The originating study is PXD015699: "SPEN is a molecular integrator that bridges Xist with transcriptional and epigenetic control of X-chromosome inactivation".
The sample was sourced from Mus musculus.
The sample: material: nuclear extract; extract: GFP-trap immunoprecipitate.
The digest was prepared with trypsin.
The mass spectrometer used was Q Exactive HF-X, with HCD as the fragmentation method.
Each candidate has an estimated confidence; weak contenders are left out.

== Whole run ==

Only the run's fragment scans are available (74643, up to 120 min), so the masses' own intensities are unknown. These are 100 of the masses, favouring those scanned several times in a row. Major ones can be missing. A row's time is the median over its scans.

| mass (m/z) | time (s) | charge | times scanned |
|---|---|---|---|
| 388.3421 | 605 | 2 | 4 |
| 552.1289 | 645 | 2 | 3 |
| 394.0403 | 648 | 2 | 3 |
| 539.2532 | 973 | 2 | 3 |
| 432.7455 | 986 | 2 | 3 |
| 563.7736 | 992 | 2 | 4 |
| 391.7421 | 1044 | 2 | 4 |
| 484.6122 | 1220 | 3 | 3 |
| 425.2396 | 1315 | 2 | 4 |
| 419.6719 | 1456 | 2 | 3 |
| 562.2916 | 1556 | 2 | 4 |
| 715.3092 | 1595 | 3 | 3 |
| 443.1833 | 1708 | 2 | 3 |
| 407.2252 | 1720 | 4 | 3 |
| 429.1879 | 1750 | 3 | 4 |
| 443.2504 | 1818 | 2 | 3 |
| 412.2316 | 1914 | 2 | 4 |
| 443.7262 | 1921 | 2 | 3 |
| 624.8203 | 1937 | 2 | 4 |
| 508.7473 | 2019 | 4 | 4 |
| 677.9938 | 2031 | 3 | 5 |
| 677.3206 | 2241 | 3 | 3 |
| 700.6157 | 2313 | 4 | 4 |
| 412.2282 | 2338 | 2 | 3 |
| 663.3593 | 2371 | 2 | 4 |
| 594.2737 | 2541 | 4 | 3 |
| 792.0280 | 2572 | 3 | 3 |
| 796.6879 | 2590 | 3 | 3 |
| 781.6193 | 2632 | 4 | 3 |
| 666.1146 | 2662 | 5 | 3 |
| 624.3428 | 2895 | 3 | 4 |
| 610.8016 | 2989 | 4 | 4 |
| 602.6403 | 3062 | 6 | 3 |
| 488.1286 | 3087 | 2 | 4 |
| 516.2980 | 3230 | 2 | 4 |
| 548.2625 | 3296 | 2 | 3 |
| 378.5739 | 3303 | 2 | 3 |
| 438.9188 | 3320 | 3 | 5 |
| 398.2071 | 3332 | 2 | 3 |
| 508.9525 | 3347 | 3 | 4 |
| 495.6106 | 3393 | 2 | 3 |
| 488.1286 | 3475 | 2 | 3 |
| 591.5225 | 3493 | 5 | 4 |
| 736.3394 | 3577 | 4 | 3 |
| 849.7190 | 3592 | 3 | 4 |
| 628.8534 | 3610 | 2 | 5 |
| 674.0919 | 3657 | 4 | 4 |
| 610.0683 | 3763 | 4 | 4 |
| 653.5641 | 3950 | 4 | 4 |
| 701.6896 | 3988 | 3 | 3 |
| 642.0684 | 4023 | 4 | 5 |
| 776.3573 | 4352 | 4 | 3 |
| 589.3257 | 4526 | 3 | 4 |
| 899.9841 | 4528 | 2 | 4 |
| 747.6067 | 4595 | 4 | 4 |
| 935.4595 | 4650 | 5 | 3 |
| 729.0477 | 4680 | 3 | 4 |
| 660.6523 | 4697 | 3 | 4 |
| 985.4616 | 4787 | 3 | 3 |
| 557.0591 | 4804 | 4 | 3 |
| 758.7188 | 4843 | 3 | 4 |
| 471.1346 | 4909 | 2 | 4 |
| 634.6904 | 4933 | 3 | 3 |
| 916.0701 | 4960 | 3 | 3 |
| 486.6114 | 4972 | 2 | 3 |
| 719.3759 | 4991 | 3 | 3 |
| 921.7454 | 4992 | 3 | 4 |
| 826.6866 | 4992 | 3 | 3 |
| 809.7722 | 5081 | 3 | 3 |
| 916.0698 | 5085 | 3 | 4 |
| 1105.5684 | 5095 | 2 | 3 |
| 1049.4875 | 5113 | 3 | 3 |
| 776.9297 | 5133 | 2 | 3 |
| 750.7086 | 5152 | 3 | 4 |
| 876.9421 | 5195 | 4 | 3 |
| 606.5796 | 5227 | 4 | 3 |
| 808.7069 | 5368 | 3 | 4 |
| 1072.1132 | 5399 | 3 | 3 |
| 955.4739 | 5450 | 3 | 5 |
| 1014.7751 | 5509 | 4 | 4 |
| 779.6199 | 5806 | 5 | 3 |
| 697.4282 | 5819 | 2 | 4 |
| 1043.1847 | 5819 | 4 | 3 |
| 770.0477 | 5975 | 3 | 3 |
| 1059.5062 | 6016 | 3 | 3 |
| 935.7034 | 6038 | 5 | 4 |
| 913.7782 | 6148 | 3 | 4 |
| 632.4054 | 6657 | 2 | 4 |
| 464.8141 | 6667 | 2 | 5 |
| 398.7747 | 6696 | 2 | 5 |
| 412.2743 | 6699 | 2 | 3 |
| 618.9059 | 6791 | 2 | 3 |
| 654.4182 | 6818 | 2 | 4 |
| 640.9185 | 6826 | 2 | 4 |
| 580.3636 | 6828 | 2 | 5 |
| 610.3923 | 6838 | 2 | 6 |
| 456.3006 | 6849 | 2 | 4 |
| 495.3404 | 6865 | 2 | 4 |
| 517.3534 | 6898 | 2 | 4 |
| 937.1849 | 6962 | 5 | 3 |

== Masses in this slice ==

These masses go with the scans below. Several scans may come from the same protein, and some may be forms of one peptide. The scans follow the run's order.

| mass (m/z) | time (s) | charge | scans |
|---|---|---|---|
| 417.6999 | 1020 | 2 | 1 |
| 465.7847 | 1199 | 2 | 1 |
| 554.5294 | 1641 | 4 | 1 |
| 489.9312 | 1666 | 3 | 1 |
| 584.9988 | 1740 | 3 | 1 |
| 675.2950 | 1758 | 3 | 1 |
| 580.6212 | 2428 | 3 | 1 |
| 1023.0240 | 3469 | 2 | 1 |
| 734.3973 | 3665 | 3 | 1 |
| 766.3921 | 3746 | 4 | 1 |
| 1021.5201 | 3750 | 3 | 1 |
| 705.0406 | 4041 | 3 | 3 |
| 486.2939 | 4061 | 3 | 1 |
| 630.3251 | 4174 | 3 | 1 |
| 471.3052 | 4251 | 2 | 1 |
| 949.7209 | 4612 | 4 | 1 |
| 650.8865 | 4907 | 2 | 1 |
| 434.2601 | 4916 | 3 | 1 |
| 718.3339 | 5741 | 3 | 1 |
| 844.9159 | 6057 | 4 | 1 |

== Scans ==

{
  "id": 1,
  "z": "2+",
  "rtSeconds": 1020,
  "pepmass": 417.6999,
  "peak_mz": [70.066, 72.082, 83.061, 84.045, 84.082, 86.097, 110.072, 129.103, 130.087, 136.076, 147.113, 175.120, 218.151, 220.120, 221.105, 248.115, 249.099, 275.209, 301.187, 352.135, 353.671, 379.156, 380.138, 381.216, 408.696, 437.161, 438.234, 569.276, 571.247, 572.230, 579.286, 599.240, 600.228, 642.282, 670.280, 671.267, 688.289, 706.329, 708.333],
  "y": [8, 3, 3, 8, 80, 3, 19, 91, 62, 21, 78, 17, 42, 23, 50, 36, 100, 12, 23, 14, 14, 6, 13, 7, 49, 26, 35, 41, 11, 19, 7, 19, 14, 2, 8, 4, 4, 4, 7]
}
Identified fragments: 147.113 (y(1) +K); 218.151 (y(2) +A); 381.216 (y(3) +Y); 438.234 (y(4) +G); 569.276 (y(5) +M); 706.329 (y(6) +H); 353.671 (y(6)^2+); 688.289 (b(6)); 129.103 (y(1)-H2O); 130.087 (y(1)-NH3); 248.115 (b(2)-H2O); 249.099 (b(2)-NH3); 379.156 (b(3)-H2O); 380.138 (b(3)-NH3); 437.161 (b(4)-NH3); 599.240 (b(5)-H2O); 600.228 (b(5)-NH3); 670.280 (b(6)-H2O); 671.267 (b(6)-NH3); 408.696 (precursor-H2O^2+); 352.135 (internal MGY); 84.045 (Q-NH3 immonium); 84.082 (K-NH3 immonium); 110.072 (H immonium); 136.076 (Y immonium)
Rank 1: QHMGYAK [99%]
Source protein: Luc7-like protein 3 (Luc7l3, Q5SUF2)

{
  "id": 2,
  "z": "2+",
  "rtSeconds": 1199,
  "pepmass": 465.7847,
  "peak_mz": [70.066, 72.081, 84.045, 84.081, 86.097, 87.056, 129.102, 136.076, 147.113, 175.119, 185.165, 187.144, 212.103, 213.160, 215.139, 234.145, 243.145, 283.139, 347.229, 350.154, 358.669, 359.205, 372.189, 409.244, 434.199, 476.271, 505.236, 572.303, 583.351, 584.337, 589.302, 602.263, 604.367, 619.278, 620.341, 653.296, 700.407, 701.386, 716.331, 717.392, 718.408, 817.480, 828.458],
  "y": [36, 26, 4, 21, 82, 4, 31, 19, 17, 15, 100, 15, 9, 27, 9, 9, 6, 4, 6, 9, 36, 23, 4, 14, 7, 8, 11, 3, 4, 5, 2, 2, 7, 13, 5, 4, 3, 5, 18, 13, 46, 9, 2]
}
Identified fragments: 147.113 (y(1) +K); 234.145 (y(2) +S); 347.229 (y(3) +L); 476.271 (y(4) +E); 604.367 (y(5) +K); 718.408 (y(6) +N); 817.480 (y(7) +V); 409.244 (y(7)^2+); 213.160 (b(2) +LV); 584.337 (b(5) +NKE); 129.102 (y(1)-H2O); 701.386 (y(6)-NH3); 185.165 (a(2)); 243.145 (internal NK); 372.189 (internal NKE); 72.081 (V immonium); 84.045 (E-H2O immonium); 84.081 (K-NH3 immonium); 86.097 (L/I immonium); 87.056 (N immonium)
Rank 1: LVNKELSK [99%]
Source protein: Lysine-specific demethylase 2B (Kdm2b, Q6P1G2)
Probably co-isolated: LTPNAGSDR [z=2] - 175.119 (y(1)); 215.139 (b(2)); 434.199 (y(4)); 505.236 (y(5)); 619.278 (y(6)); 716.331 (y(7))

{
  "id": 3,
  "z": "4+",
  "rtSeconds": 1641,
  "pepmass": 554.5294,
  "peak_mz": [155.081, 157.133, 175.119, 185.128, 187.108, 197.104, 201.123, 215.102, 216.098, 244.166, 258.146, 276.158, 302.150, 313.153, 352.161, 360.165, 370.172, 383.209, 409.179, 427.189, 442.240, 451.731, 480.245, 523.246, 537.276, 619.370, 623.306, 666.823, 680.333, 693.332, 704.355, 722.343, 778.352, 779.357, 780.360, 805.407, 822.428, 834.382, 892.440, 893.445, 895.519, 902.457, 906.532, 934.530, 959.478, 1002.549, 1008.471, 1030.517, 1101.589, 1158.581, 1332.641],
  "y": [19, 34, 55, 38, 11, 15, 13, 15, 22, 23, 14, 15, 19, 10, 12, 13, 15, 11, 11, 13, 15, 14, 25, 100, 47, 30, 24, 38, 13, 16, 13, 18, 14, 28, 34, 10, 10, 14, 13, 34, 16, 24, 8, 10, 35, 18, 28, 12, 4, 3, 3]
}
Identified fragments: 276.158 (y(2) +EK); 704.355 (y(6)); 805.407 (y(7) +T); 902.457 (y(8) +P); 451.731 (y(8)^2+); 959.478 (y(9) +G); 480.245 (y(9)^2+); 1030.517 (y(10) +A); 1158.581 (y(12) +GA); 623.306 (y(13)^2+ +S); 1332.641 (y(14) +S); 666.823 (y(14)^2+); 185.128 (b(2) +LA); 258.146 (y(2)-H2O); 722.343 (y(15)-NH3^2+); 157.133 (a(2)); 216.098 (internal SGA); 313.153 (internal GPTG)
Rank 1: LALSQNQQSSGAAGPTGKNEEK [90%]
Source protein: Luc7-like protein 3 (Luc7l3, Q5SUF2)

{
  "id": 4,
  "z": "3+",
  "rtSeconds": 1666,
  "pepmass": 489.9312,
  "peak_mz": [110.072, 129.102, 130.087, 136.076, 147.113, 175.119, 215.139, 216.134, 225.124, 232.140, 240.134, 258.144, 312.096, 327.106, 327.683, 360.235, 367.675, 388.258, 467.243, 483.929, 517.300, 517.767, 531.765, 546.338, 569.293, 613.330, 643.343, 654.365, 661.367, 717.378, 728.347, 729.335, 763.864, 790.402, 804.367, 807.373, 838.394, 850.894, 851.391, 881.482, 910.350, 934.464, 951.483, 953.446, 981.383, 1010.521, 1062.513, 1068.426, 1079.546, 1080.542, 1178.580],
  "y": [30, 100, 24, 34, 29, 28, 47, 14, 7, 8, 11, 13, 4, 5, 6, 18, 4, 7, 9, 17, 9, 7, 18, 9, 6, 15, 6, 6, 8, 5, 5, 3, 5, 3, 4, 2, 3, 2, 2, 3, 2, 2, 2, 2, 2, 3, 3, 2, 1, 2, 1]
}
Identified fragments: 147.113 (y(1) +K); 388.258 (y(3) +IQ); 517.300 (y(4) +E); 654.365 (y(5) +H); 327.683 (y(5)^2+); 881.482 (y(7) +LN); 1010.521 (y(8) +E); 613.330 (y(10)^2+ +SK); 951.483 (b(8)); 1080.542 (b(9) +E); 129.102 (y(1)-H2O); 130.087 (y(1)-NH3); 258.144 (y(2)-NH3); 661.367 (y(11)-NH3^2+); 225.124 (b(2)-H2O); 569.293 (b(5)-H2O); 934.464 (b(8)-NH3); 467.243 (b(8)-H2O^2+); 1062.513 (b(9)-H2O); 531.765 (b(9)-H2O^2+); 215.139 (a(2)); 483.929 (precursor-H2O^3+); 216.134 (internal SK); 110.072 (H immonium)
Rank 1: ELSKELNHEIQK [99%]
Source protein: Lysine-specific demethylase 2B (Kdm2b, Q6P1G2)

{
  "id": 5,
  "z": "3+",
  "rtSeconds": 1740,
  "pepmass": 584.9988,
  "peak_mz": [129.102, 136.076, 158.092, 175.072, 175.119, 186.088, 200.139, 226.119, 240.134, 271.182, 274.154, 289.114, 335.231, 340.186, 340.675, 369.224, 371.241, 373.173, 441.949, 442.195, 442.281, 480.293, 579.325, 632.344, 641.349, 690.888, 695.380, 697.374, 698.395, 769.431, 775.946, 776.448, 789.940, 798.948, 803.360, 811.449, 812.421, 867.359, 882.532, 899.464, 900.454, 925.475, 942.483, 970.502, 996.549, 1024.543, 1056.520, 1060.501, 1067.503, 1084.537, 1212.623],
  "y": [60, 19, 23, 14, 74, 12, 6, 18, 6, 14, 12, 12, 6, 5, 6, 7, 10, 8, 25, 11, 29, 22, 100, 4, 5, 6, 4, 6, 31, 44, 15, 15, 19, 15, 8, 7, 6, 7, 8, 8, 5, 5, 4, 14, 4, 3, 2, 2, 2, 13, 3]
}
Identified fragments: 175.119 (y(1) +R); 271.182 (y(4)^2+ +PLR); 335.231 (y(5)^2+ +K); 480.293 (y(12)^3+); 186.088 (b(2) +NA); 899.464 (b(8)); 970.502 (b(9) +A); 1084.537 (b(10) +N); 1212.623 (b(11) +K); 789.940 (b(14)^2+ +PLR); 775.946 (y(13)-NH3^2+); 1067.503 (b(10)-NH3); 158.092 (a(2)); 579.325 (precursor-NH3^3+); 776.448 (y(13)-NH3^2+ 13C)
Rank 1: NAEDRLSLANKPLRR [90%]
Source protein: Lysine-specific demethylase 2B (Kdm2b, Q6P1G2)
Probably co-isolated: SSNLAQQAPVR [z=2] - 175.072 (b(2)); 289.114 (b(3)); 371.241 (y(3)); 698.395 (y(6)); 769.431 (y(7))

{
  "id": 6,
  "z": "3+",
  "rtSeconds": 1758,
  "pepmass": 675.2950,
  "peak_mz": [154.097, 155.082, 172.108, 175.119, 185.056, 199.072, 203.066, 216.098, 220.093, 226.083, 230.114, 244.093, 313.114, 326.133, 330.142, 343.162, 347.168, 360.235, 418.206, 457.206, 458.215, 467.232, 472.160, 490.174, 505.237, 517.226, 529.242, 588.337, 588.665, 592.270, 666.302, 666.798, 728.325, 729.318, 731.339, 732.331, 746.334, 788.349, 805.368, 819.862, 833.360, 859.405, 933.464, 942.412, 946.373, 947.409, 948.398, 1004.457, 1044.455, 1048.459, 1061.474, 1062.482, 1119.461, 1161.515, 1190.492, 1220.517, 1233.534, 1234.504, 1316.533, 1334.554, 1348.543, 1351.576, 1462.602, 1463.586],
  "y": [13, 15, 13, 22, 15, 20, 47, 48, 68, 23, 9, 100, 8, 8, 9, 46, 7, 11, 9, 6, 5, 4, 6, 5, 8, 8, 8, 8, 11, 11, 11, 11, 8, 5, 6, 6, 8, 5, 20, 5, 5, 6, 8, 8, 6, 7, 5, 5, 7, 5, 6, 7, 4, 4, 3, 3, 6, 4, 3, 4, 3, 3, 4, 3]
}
Identified fragments: 220.093 (y(2) +SN); 244.093 (b(2) +NE); 343.162 (b(3) +V); 457.206 (b(4) +N); 946.373 (b(9)); 788.349 (b(15)^2+); 203.066 (y(2)-NH3); 330.142 (y(3)-H2O); 947.409 (y(9)-H2O); 948.398 (y(9)-NH3); 1061.474 (y(10)-NH3); 226.083 (b(2)-H2O); 326.133 (b(3)-NH3); 216.098 (a(2)); 230.114 (internal TQ); 1062.482 (y(10)-NH3 13C)
Rank 1: NEVNGTSEDIKSEGDTQSN [90%]
Source protein: Luc7-like protein 3 (Luc7l3, Q5SUF2)

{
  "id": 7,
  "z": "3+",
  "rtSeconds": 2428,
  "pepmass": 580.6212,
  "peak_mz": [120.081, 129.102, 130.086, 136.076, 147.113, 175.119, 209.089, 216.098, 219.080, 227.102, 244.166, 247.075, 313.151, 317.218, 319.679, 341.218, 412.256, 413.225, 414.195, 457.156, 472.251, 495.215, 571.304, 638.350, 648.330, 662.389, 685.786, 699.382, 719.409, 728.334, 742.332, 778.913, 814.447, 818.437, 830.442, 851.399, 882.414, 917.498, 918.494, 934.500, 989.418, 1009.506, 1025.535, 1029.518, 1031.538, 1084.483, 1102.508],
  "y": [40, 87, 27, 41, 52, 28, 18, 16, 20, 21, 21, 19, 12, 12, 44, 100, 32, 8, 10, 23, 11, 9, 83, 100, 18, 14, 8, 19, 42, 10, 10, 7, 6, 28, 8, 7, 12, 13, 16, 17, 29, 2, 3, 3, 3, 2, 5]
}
Identified fragments: 147.113 (y(1) +K); 244.166 (y(2) +P); 341.218 (y(3) +P); 412.256 (y(4) +A); 638.350 (y(6) +PE); 319.679 (y(6)^2+); 989.418 (b(8)); 495.215 (b(8)^2+); 1102.508 (b(9) +L); 129.102 (y(1)-H2O); 130.086 (y(1)-NH3); 227.102 (internal EP); 457.156 (internal PEDD); 120.081 (F immonium)
Rank 1: FKQEPEDDLPEAPPK [90%]
Source protein: Lysine-specific demethylase 2B (Kdm2b, Q6P1G2)

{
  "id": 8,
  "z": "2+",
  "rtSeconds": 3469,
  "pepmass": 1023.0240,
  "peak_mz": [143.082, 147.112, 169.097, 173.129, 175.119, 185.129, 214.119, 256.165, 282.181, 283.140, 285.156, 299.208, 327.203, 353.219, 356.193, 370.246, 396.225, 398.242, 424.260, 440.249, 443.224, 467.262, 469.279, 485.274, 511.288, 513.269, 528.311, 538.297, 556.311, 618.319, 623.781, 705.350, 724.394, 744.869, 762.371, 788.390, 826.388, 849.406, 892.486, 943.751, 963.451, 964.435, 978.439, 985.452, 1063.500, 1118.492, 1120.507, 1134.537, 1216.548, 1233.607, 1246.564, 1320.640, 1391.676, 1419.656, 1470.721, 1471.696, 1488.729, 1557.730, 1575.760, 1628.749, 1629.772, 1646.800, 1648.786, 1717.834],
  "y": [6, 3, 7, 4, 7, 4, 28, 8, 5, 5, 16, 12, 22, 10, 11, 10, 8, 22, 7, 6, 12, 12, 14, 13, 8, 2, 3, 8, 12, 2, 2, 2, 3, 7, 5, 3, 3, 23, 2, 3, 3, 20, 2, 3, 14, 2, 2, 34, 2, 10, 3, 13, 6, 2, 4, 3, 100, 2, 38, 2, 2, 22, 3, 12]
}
Identified fragments: nothing assigned
Rank 1: unidentified

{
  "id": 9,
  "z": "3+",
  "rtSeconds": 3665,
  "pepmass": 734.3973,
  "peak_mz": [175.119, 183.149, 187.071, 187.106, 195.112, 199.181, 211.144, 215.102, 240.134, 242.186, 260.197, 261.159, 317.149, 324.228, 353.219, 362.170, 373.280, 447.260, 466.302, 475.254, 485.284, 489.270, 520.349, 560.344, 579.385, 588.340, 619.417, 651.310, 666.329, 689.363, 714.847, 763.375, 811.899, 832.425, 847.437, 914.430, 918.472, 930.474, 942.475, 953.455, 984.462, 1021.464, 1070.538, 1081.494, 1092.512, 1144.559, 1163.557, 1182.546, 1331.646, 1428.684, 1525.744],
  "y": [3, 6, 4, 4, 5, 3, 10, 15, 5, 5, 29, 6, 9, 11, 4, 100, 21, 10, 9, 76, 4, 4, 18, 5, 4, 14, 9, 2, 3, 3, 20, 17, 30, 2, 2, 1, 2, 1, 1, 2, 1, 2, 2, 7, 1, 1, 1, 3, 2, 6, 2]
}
Identified fragments: 175.119 (y(1) +R); 832.425 (y(8)); 1092.512 (y(10) +ME); 1163.557 (y(11) +A); 1331.646 (y(13) +PA); 666.329 (y(13)^2+); 1428.684 (y(14) +P); 714.847 (y(14)^2+); 1525.744 (y(15) +P); 763.375 (y(15)^2+); 811.899 (y(16)^2+ +P); 240.134 (b(3) +AAP); 353.219 (b(4) +L); 466.302 (b(5) +L); 579.385 (b(6) +L); 324.228 (internal PLL)
Rank 1: AAPLLLPPPPAAMETGKENGAR [99%]
Source protein: Serine/threonine-protein kinase 35 (Stk35, Q80ZW0)

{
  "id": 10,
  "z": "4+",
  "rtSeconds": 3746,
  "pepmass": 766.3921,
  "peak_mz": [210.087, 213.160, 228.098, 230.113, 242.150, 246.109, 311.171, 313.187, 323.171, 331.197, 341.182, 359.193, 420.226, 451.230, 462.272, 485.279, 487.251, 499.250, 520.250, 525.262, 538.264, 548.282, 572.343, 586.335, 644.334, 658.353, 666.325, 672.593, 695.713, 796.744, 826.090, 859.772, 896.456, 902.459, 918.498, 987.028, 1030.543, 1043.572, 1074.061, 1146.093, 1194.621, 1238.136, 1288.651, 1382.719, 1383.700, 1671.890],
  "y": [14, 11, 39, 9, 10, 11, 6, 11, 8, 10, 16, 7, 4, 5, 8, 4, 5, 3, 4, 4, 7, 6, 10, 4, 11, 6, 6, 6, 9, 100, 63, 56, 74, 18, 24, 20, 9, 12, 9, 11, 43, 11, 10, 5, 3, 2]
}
Identified fragments: 644.334 (y(4)); 538.264 (y(9)^2+); 1382.719 (y(12) +PPL); 918.498 (y(16)^2+); 987.028 (y(17)^2+ +H); 658.353 (y(17)^3+); 1030.543 (y(18)^2+ +S); 1074.061 (y(19)^2+ +S); 1146.093 (y(21)^2+ +GS); 1194.621 (y(22)^2+ +P); 796.744 (y(22)^3+); 1238.136 (y(23)^2+ +S); 1288.651 (y(24)^2+ +T); 246.109 (b(3) +ASS); 359.193 (b(4) +L); 487.251 (b(5) +Q); 228.098 (b(3)-H2O); 341.182 (b(4)-H2O); 331.197 (a(4)); 230.113 (internal QT); 242.150 (internal LQ)
Rank 1: ASSLQTSPGSSSHLSPRPPLGSSLSPWWR [90%]
Source protein: Lysine-specific demethylase 2B (Kdm2b, Q6P1G2)

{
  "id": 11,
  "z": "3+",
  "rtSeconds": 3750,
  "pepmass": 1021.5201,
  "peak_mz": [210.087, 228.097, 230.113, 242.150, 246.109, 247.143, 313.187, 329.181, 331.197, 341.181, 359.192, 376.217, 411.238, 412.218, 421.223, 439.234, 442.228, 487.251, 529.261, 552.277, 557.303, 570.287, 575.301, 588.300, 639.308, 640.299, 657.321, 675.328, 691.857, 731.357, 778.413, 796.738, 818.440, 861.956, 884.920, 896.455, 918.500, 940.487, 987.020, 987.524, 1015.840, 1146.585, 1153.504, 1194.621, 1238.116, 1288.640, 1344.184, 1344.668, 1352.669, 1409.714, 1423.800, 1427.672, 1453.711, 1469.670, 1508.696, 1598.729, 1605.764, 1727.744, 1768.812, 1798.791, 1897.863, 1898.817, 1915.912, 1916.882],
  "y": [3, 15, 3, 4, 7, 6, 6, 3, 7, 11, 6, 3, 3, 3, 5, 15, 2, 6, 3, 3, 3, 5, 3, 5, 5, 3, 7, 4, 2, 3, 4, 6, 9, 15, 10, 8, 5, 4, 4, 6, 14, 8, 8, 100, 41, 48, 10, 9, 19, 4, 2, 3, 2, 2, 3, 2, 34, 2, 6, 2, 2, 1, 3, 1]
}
Same neutral mass as scan 10, at another charge and at about the same time. Shared peaks include that scan's b(3), b(4), b(5), y(16)^2+, y(17)^2+, y(22)^2+, y(23)^2+ and y(24)^2+.
Identified fragments: 731.357 (y(5)); 691.857 (y(12)^2+); 818.440 (y(14)^2+ +PR); 861.956 (y(15)^2+ +S); 918.500 (y(16)^2+ +L); 987.020 (y(17)^2+ +H); 1194.621 (y(22)^2+); 1238.116 (y(23)^2+ +S); 1288.640 (y(24)^2+ +T); 1352.669 (y(25)^2+ +Q); 246.109 (b(3) +ASS); 359.192 (b(4) +L); 487.251 (b(5) +Q); 588.300 (b(6) +T); 675.328 (b(7) +S); 1427.672 (b(15)); 529.261 (y(9)-H2O^2+); 1344.184 (y(25)-NH3^2+); 228.097 (b(3)-H2O); 341.181 (b(4)-H2O); 570.287 (b(6)-H2O); 657.321 (b(7)-H2O); 331.197 (a(4)); 1015.840 (precursor-NH3^3+); 230.113 (internal QT); 242.150 (internal LQ); 329.181 (internal SLQ); 442.228 (internal PLGSS); 987.524 (y(17)^2+ 13C)
Rank 1: ASSLQTSPGSSSHLSPRPPLGSSLSPWWR [90%]
Source protein: Lysine-specific demethylase 2B (Kdm2b, Q6P1G2)
Probably co-isolated: KFYPLEIDYGQDEEAVK [z=2] - 439.234 (b(3)); 575.301 (y(5)); 778.413 (b(6)); 1153.504 (y(10)); 1598.729 (b(13)); 1605.764 (y(14))

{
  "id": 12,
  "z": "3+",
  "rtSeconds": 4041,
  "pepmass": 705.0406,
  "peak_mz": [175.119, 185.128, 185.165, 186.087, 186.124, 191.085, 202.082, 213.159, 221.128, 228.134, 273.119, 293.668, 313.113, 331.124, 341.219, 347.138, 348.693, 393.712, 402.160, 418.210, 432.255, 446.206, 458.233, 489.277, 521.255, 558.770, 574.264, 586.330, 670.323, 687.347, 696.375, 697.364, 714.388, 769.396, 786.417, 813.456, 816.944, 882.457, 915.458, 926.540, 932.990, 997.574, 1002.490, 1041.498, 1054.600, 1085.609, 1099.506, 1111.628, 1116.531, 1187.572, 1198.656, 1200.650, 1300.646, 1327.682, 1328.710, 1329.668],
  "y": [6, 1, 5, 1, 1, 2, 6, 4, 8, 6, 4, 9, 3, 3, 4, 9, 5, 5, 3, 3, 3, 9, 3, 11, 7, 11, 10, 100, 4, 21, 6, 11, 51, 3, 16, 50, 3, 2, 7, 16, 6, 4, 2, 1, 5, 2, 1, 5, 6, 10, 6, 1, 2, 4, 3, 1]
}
Identified fragments: nothing assigned
Rank 1: no peptide assigned

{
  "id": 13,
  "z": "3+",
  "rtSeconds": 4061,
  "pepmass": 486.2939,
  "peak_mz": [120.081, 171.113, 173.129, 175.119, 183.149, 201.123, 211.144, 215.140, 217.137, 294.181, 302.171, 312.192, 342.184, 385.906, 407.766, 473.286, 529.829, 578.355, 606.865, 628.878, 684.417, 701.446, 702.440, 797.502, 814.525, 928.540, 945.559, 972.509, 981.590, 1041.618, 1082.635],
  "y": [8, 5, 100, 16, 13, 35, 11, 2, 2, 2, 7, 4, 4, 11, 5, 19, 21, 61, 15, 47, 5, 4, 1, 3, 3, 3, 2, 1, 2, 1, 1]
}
Identified fragments: 175.119 (y(1) +R); 701.446 (y(6)); 814.525 (y(7) +L); 407.766 (y(7)^2+); 945.559 (y(8) +M); 473.286 (y(8)^2+); 529.829 (y(9)^2+ +L); 578.355 (y(10)^2+ +P); 385.906 (y(10)^3+); 628.878 (y(11)^2+ +T); 201.123 (b(2) +SI); 302.171 (b(3) +T); 684.417 (y(6)-NH3); 797.502 (y(7)-NH3); 928.540 (y(8)-NH3); 1041.618 (y(9)-NH3); 173.129 (a(2)); 171.113 (internal GI); 183.149 (internal PL-CO); 211.144 (internal PL); 215.140 (internal IT); 294.181 (internal ITP-H2O); 312.192 (internal ITP); 342.184 (internal PLM)
Rank 1: SITPLMLSGIIRR [99%]
Source protein: Lysine-specific demethylase 2B (Kdm2b, Q6P1G2)

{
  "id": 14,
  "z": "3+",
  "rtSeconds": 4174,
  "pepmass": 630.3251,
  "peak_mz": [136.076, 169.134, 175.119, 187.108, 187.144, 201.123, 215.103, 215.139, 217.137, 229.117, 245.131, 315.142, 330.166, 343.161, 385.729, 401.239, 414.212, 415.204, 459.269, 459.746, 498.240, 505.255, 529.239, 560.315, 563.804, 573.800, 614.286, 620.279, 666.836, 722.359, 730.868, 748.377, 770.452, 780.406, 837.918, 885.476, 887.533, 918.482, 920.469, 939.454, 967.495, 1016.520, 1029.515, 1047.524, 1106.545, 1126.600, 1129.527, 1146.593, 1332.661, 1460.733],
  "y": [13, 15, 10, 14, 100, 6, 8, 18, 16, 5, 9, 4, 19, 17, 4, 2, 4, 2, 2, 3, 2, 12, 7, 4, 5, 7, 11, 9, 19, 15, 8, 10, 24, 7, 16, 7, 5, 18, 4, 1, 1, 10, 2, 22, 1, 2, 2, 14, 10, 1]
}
Identified fragments: 175.119 (y(1) +R); 505.255 (y(4) +AQM); 620.279 (y(5) +D); 748.377 (y(6) +K); 918.482 (y(8) +GL); 459.746 (y(8)^2+); 1047.524 (y(9) +E); 1146.593 (y(10) +V); 573.800 (y(10)^2+); 1332.661 (y(11) +W); 666.836 (y(11)^2+); 1460.733 (y(12) +Q); 730.868 (y(12)^2+); 780.406 (y(13)^2+ +V); 837.918 (y(14)^2+ +D); 215.139 (b(2) +TL); 330.166 (b(3) +D); 1029.515 (y(9)-H2O); 722.359 (y(12)-NH3^2+); 187.144 (a(2)); 187.108 (internal DV-CO); 201.123 (internal LD-CO); 215.103 (internal DV); 229.117 (internal LD); 343.161 (internal DVQ); 414.212 (internal VQW); 529.239 (internal DVQW)
Rank 1: TLDVQWVEGLKDAQMR [99%]
Source protein: Lysine-specific demethylase 2B (Kdm2b, Q6P1G2)

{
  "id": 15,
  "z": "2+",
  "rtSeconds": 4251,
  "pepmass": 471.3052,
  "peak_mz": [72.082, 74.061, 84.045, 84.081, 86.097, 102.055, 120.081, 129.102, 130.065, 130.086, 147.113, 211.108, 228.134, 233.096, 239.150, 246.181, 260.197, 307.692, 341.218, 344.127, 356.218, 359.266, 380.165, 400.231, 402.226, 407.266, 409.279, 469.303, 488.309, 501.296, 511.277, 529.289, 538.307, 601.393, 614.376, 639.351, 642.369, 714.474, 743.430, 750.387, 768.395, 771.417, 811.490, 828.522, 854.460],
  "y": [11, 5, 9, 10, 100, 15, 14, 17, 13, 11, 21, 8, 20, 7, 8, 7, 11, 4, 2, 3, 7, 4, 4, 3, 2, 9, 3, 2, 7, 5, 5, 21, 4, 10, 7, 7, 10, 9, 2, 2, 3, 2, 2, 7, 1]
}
Identified fragments: 147.113 (y(1) +K); 246.181 (y(2) +V); 359.266 (y(3) +I); 488.309 (y(4) +E); 601.393 (y(5) +L); 714.474 (y(6) +I); 828.522 (y(7) +N); 228.134 (b(2) +LN); 341.218 (b(3) +I); 129.102 (y(1)-H2O); 130.086 (y(1)-NH3); 811.490 (y(7)-NH3); 211.108 (b(2)-NH3); 356.218 (internal ILE); 469.303 (internal ILEI); 72.082 (V immonium); 84.045 (E-H2O immonium); 84.081 (K-NH3 immonium); 86.097 (L/I immonium); 102.055 (E immonium)
Rank 1: LNILEIVK [99%]
Source protein: GA-binding protein alpha chain (Gabpa, Q00422)
Probably co-isolated: VRWSLETMFLK [z=3] - 260.197 (y(2)); 407.266 (y(3)); 529.289 (b(4)); 538.307 (y(4)); 639.351 (y(5)); 642.369 (b(5)); 768.395 (y(6)); 771.417 (b(6))

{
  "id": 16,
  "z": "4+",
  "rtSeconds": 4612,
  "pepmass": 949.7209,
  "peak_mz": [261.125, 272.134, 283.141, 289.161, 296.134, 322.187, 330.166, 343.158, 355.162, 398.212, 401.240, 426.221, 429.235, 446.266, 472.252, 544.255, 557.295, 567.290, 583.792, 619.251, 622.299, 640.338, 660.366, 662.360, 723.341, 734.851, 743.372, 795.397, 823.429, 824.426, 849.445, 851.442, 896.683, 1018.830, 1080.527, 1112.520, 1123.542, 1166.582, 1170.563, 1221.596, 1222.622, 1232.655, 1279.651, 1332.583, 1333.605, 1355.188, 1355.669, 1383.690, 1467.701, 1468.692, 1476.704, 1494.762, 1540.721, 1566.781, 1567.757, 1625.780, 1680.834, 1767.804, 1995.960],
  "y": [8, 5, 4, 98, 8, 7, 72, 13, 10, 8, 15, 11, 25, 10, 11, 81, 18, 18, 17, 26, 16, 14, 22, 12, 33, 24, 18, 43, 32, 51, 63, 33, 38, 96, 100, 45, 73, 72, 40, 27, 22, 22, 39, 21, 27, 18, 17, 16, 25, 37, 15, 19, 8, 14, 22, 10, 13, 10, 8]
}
Identified fragments: 289.161 (y(2) +NR); 544.255 (y(9)^2+); 1080.527 (y(28)^3+); 330.166 (b(3) +TLD); 429.235 (b(4) +V); 557.295 (b(5) +Q); 743.372 (b(6) +W); 1355.188 (b(24)^2+); 272.134 (y(2)-NH3); 824.426 (b(7)-H2O); 1566.781 (b(14)-NH3); 401.240 (a(4)); 283.141 (internal PGQ)
Rank 1: TLDVQWVEGLKDAQMRDLLSPPTDNRPGQMDNR [60%]
Source protein: Lysine-specific demethylase 2B (Kdm2b, Q6P1G2), if the peptide is right
Probably co-isolated: VRTDITYPAGFMDVISIDKTGENFR [z=3] - 322.187 (y(2)); 472.252 (b(4)); 622.299 (y(5)); 723.341 (y(6)); 849.445 (b(7)); 851.442 (y(7)); 1166.582 (y(10)); 1467.701 (b(13))

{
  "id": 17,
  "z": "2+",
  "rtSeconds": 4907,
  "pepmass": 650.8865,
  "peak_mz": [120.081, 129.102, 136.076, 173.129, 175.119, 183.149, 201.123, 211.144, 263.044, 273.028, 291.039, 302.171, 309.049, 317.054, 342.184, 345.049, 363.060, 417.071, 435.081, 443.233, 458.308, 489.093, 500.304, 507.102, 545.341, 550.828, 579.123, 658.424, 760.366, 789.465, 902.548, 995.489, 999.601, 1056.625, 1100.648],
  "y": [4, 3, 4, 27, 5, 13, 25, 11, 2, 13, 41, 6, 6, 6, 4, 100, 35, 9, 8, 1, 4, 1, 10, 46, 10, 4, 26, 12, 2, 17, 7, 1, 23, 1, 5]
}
Compared with scan 13, the neutral mass is about 156.10 Da lighter. The peaks in common include scan 13's b(2), b(3) and y(1). Moved by the same mass, divided by the ion's charge: scan 13's y(6) to 545.341 (y(5) here), y(7) to 658.424 (y(6) here), y(8) to 789.465 (y(7) here), y(10)^2+ to 500.304 (y(9)^2+ here), y(11)^2+ to 550.828 (y(10)^2+ here).
Identified fragments: 175.119 (y(1) +R); 458.308 (y(4) +GII); 545.341 (y(5) +S); 658.424 (y(6) +L); 789.465 (y(7) +M); 902.548 (y(8) +L); 999.601 (y(9) +P); 500.304 (y(9)^2+); 1100.648 (y(10) +T); 550.828 (y(10)^2+); 201.123 (b(2) +SI); 302.171 (b(3) +T); 173.129 (a(2)); 342.184 (internal PLM); 443.233 (internal TPLM)
Rank 1: SITPLMLSGIIR [99%]
Source protein: Lysine-specific demethylase 2B (Kdm2b, Q6P1G2)

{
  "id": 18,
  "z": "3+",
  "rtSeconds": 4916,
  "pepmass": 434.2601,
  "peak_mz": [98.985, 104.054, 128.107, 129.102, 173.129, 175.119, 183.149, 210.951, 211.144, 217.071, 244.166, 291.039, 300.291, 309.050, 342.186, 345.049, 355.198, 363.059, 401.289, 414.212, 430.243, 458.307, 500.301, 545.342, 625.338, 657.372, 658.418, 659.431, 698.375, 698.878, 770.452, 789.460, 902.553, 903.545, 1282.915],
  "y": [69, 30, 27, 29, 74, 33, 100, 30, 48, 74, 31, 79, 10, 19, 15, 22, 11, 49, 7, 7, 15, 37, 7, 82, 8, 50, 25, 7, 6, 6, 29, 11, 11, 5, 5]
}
Same neutral mass as scan 17, at another charge and at about the same time. Shared peaks include scan 17's y(1), y(4), y(5), y(6), y(7), y(8) and y(9)^2+.
Identified fragments: 175.119 (y(1) +R); 401.289 (y(3) +II); 458.307 (y(4) +G); 545.342 (y(5) +S); 658.418 (y(6) +L); 789.460 (y(7) +M); 902.553 (y(8) +L); 500.301 (y(9)^2+ +P); 625.338 (b(6)-H2O); 173.129 (a(2)); 342.186 (internal PLM); 104.054 (M immonium)
Rank 1: SITPLMLSGIIR [99%]
Source protein: Lysine-specific demethylase 2B (Kdm2b, Q6P1G2)

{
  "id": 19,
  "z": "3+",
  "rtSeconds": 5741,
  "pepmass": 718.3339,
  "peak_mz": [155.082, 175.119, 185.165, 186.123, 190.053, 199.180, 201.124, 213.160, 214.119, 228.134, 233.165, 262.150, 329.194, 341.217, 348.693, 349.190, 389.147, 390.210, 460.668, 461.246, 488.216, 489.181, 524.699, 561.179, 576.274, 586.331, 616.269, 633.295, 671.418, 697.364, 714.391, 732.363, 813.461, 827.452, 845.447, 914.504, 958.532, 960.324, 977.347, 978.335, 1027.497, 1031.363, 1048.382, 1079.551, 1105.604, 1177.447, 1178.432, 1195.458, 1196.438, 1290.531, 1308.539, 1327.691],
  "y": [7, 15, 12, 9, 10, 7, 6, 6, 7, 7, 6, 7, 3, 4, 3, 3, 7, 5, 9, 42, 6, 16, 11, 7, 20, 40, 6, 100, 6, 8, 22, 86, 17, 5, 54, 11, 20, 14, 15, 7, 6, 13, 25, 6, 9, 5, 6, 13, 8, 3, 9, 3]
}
Identified fragments: 175.119 (y(1) +R); 262.150 (y(2) +S); 390.210 (y(3) +Q); 461.246 (y(4) +A); 576.274 (y(5) +D); 633.295 (y(6) +G); 732.363 (y(7) +V); 845.447 (y(8) +I); 958.532 (y(9) +L); 1105.604 (y(10) +F); 977.347 (b(9)); 1048.382 (b(10) +A); 1195.458 (b(11) +F); 1308.539 (b(12) +L); 616.269 (y(6)-NH3); 960.324 (b(9)-NH3); 1031.363 (b(10)-NH3); 1177.447 (b(11)-H2O); 1178.432 (b(11)-NH3); 1290.531 (b(12)-H2O); 185.165 (internal IV-CO); 213.160 (internal IV)
Rank 1: QM[Oxidation]EVCE[Dehydrated]VCGAFLIVGDAQSR [45%] or QM[Oxidation]E[Dehydrated]VCEVCGAFLIVGDAQSR [40%]
Source protein: Luc7-like protein 3 (Luc7l3, Q5SUF2)

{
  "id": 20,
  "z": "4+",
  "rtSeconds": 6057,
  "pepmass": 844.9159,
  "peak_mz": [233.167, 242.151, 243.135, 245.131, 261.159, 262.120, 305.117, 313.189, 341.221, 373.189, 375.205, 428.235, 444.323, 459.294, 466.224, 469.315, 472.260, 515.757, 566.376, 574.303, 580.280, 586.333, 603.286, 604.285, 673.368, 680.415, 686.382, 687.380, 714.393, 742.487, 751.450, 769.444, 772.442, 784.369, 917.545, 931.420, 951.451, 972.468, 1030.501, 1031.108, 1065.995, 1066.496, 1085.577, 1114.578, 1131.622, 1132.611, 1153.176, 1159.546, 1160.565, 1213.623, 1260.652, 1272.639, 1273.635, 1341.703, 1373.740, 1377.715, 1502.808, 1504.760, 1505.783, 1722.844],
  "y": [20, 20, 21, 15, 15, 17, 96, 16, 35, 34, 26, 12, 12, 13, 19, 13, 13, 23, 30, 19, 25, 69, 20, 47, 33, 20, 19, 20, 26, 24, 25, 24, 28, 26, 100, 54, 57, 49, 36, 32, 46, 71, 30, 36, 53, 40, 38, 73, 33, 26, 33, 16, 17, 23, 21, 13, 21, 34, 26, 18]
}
Identified fragments: 341.221 (y(3) +PKP); 469.315 (y(4) +K); 566.376 (y(5) +P); 680.415 (y(6) +N); 751.450 (y(7) +A); 1213.623 (y(10) +EFW); 1341.703 (y(11) +Q); 1504.760 (y(12) +Y); 1722.844 (y(14) +SM); 1065.995 (y(18)^2+); 242.151 (b(3) +VAA); 574.303 (b(6) +QGF); 673.368 (b(7) +V); 772.442 (b(8) +V); 1114.578 (b(12)-H2O); 1066.496 (y(18)^2+ 13C)
Rank 1: VAAQGFVVGAMTLGMGYSMYQEFWANPKPKP selected as M+1 [90%]
Source protein: HIG1 domain family member 1A, mitochondrial (Higd1a, Q9JLR9)

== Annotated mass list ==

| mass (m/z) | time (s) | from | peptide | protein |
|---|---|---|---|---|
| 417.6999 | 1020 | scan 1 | QHMGYAK | Luc7l3 |
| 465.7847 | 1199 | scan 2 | LVNKELSK | Kdm2b |
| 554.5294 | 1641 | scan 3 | LALSQNQQSSGAAGPTGKNEEK | Luc7l3 |
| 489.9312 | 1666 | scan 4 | ELSKELNHEIQK | Kdm2b |
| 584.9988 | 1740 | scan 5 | NAEDRLSLANKPLRR | Kdm2b |
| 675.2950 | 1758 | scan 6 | NEVNGTSEDIKSEGDTQSN | Luc7l3 |
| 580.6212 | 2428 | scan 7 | FKQEPEDDLPEAPPK | Kdm2b |
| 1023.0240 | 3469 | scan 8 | unknown | - |
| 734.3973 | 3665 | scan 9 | AAPLLLPPPPAAMETGKENGAR | Stk35 |
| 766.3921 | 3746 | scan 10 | ASSLQTSPGSSSHLSPRPPLGSSLSPWWR | Kdm2b |
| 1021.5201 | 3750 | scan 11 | ASSLQTSPGSSSHLSPRPPLGSSLSPWWR | Kdm2b |
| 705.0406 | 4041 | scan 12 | unknown | - |
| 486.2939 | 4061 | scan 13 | SITPLMLSGIIRR | Kdm2b |
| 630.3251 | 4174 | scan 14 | TLDVQWVEGLKDAQMR | Kdm2b |
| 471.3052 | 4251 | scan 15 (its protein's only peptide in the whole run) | LNILEIVK | Gabpa (rests on one peptide) |
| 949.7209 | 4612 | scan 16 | TLDVQWVEGLKDAQMRDLLSPPTDNRPGQMDNR (uncertain) | Kdm2b, if the peptide is right |
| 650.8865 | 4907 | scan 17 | SITPLMLSGIIR | Kdm2b |
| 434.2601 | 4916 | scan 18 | SITPLMLSGIIR | Kdm2b |
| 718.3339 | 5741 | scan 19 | QM[Oxidation]EVCE[Dehydrated]VCGAFLIVGDAQSR (site uncertain) | Luc7l3 |
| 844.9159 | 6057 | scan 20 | VAAQGFVVGAMTLGMGYSMYQEFWANPKPKP selected as M+1 | Higd1a |

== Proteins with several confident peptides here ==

- Scans 1, 3, 6 and 19: 4 peptides of Luc7-like protein 3 (Luc7l3, Q5SUF2). These scans cover residues 107-128, 188-207, 216-222 and 414-432 of its 432 residues.
- Scans 2, 4, 5, 7, 10, 11, 13, 14, 17 and 18: 8 peptides of Lysine-specific demethylase 2B (Kdm2b, Q6P1G2). These scans cover residues 791-819, 847-876, 914-933, 1085-1097 and 1150-1165 of its 1309 residues. Scan 16 may belong here too.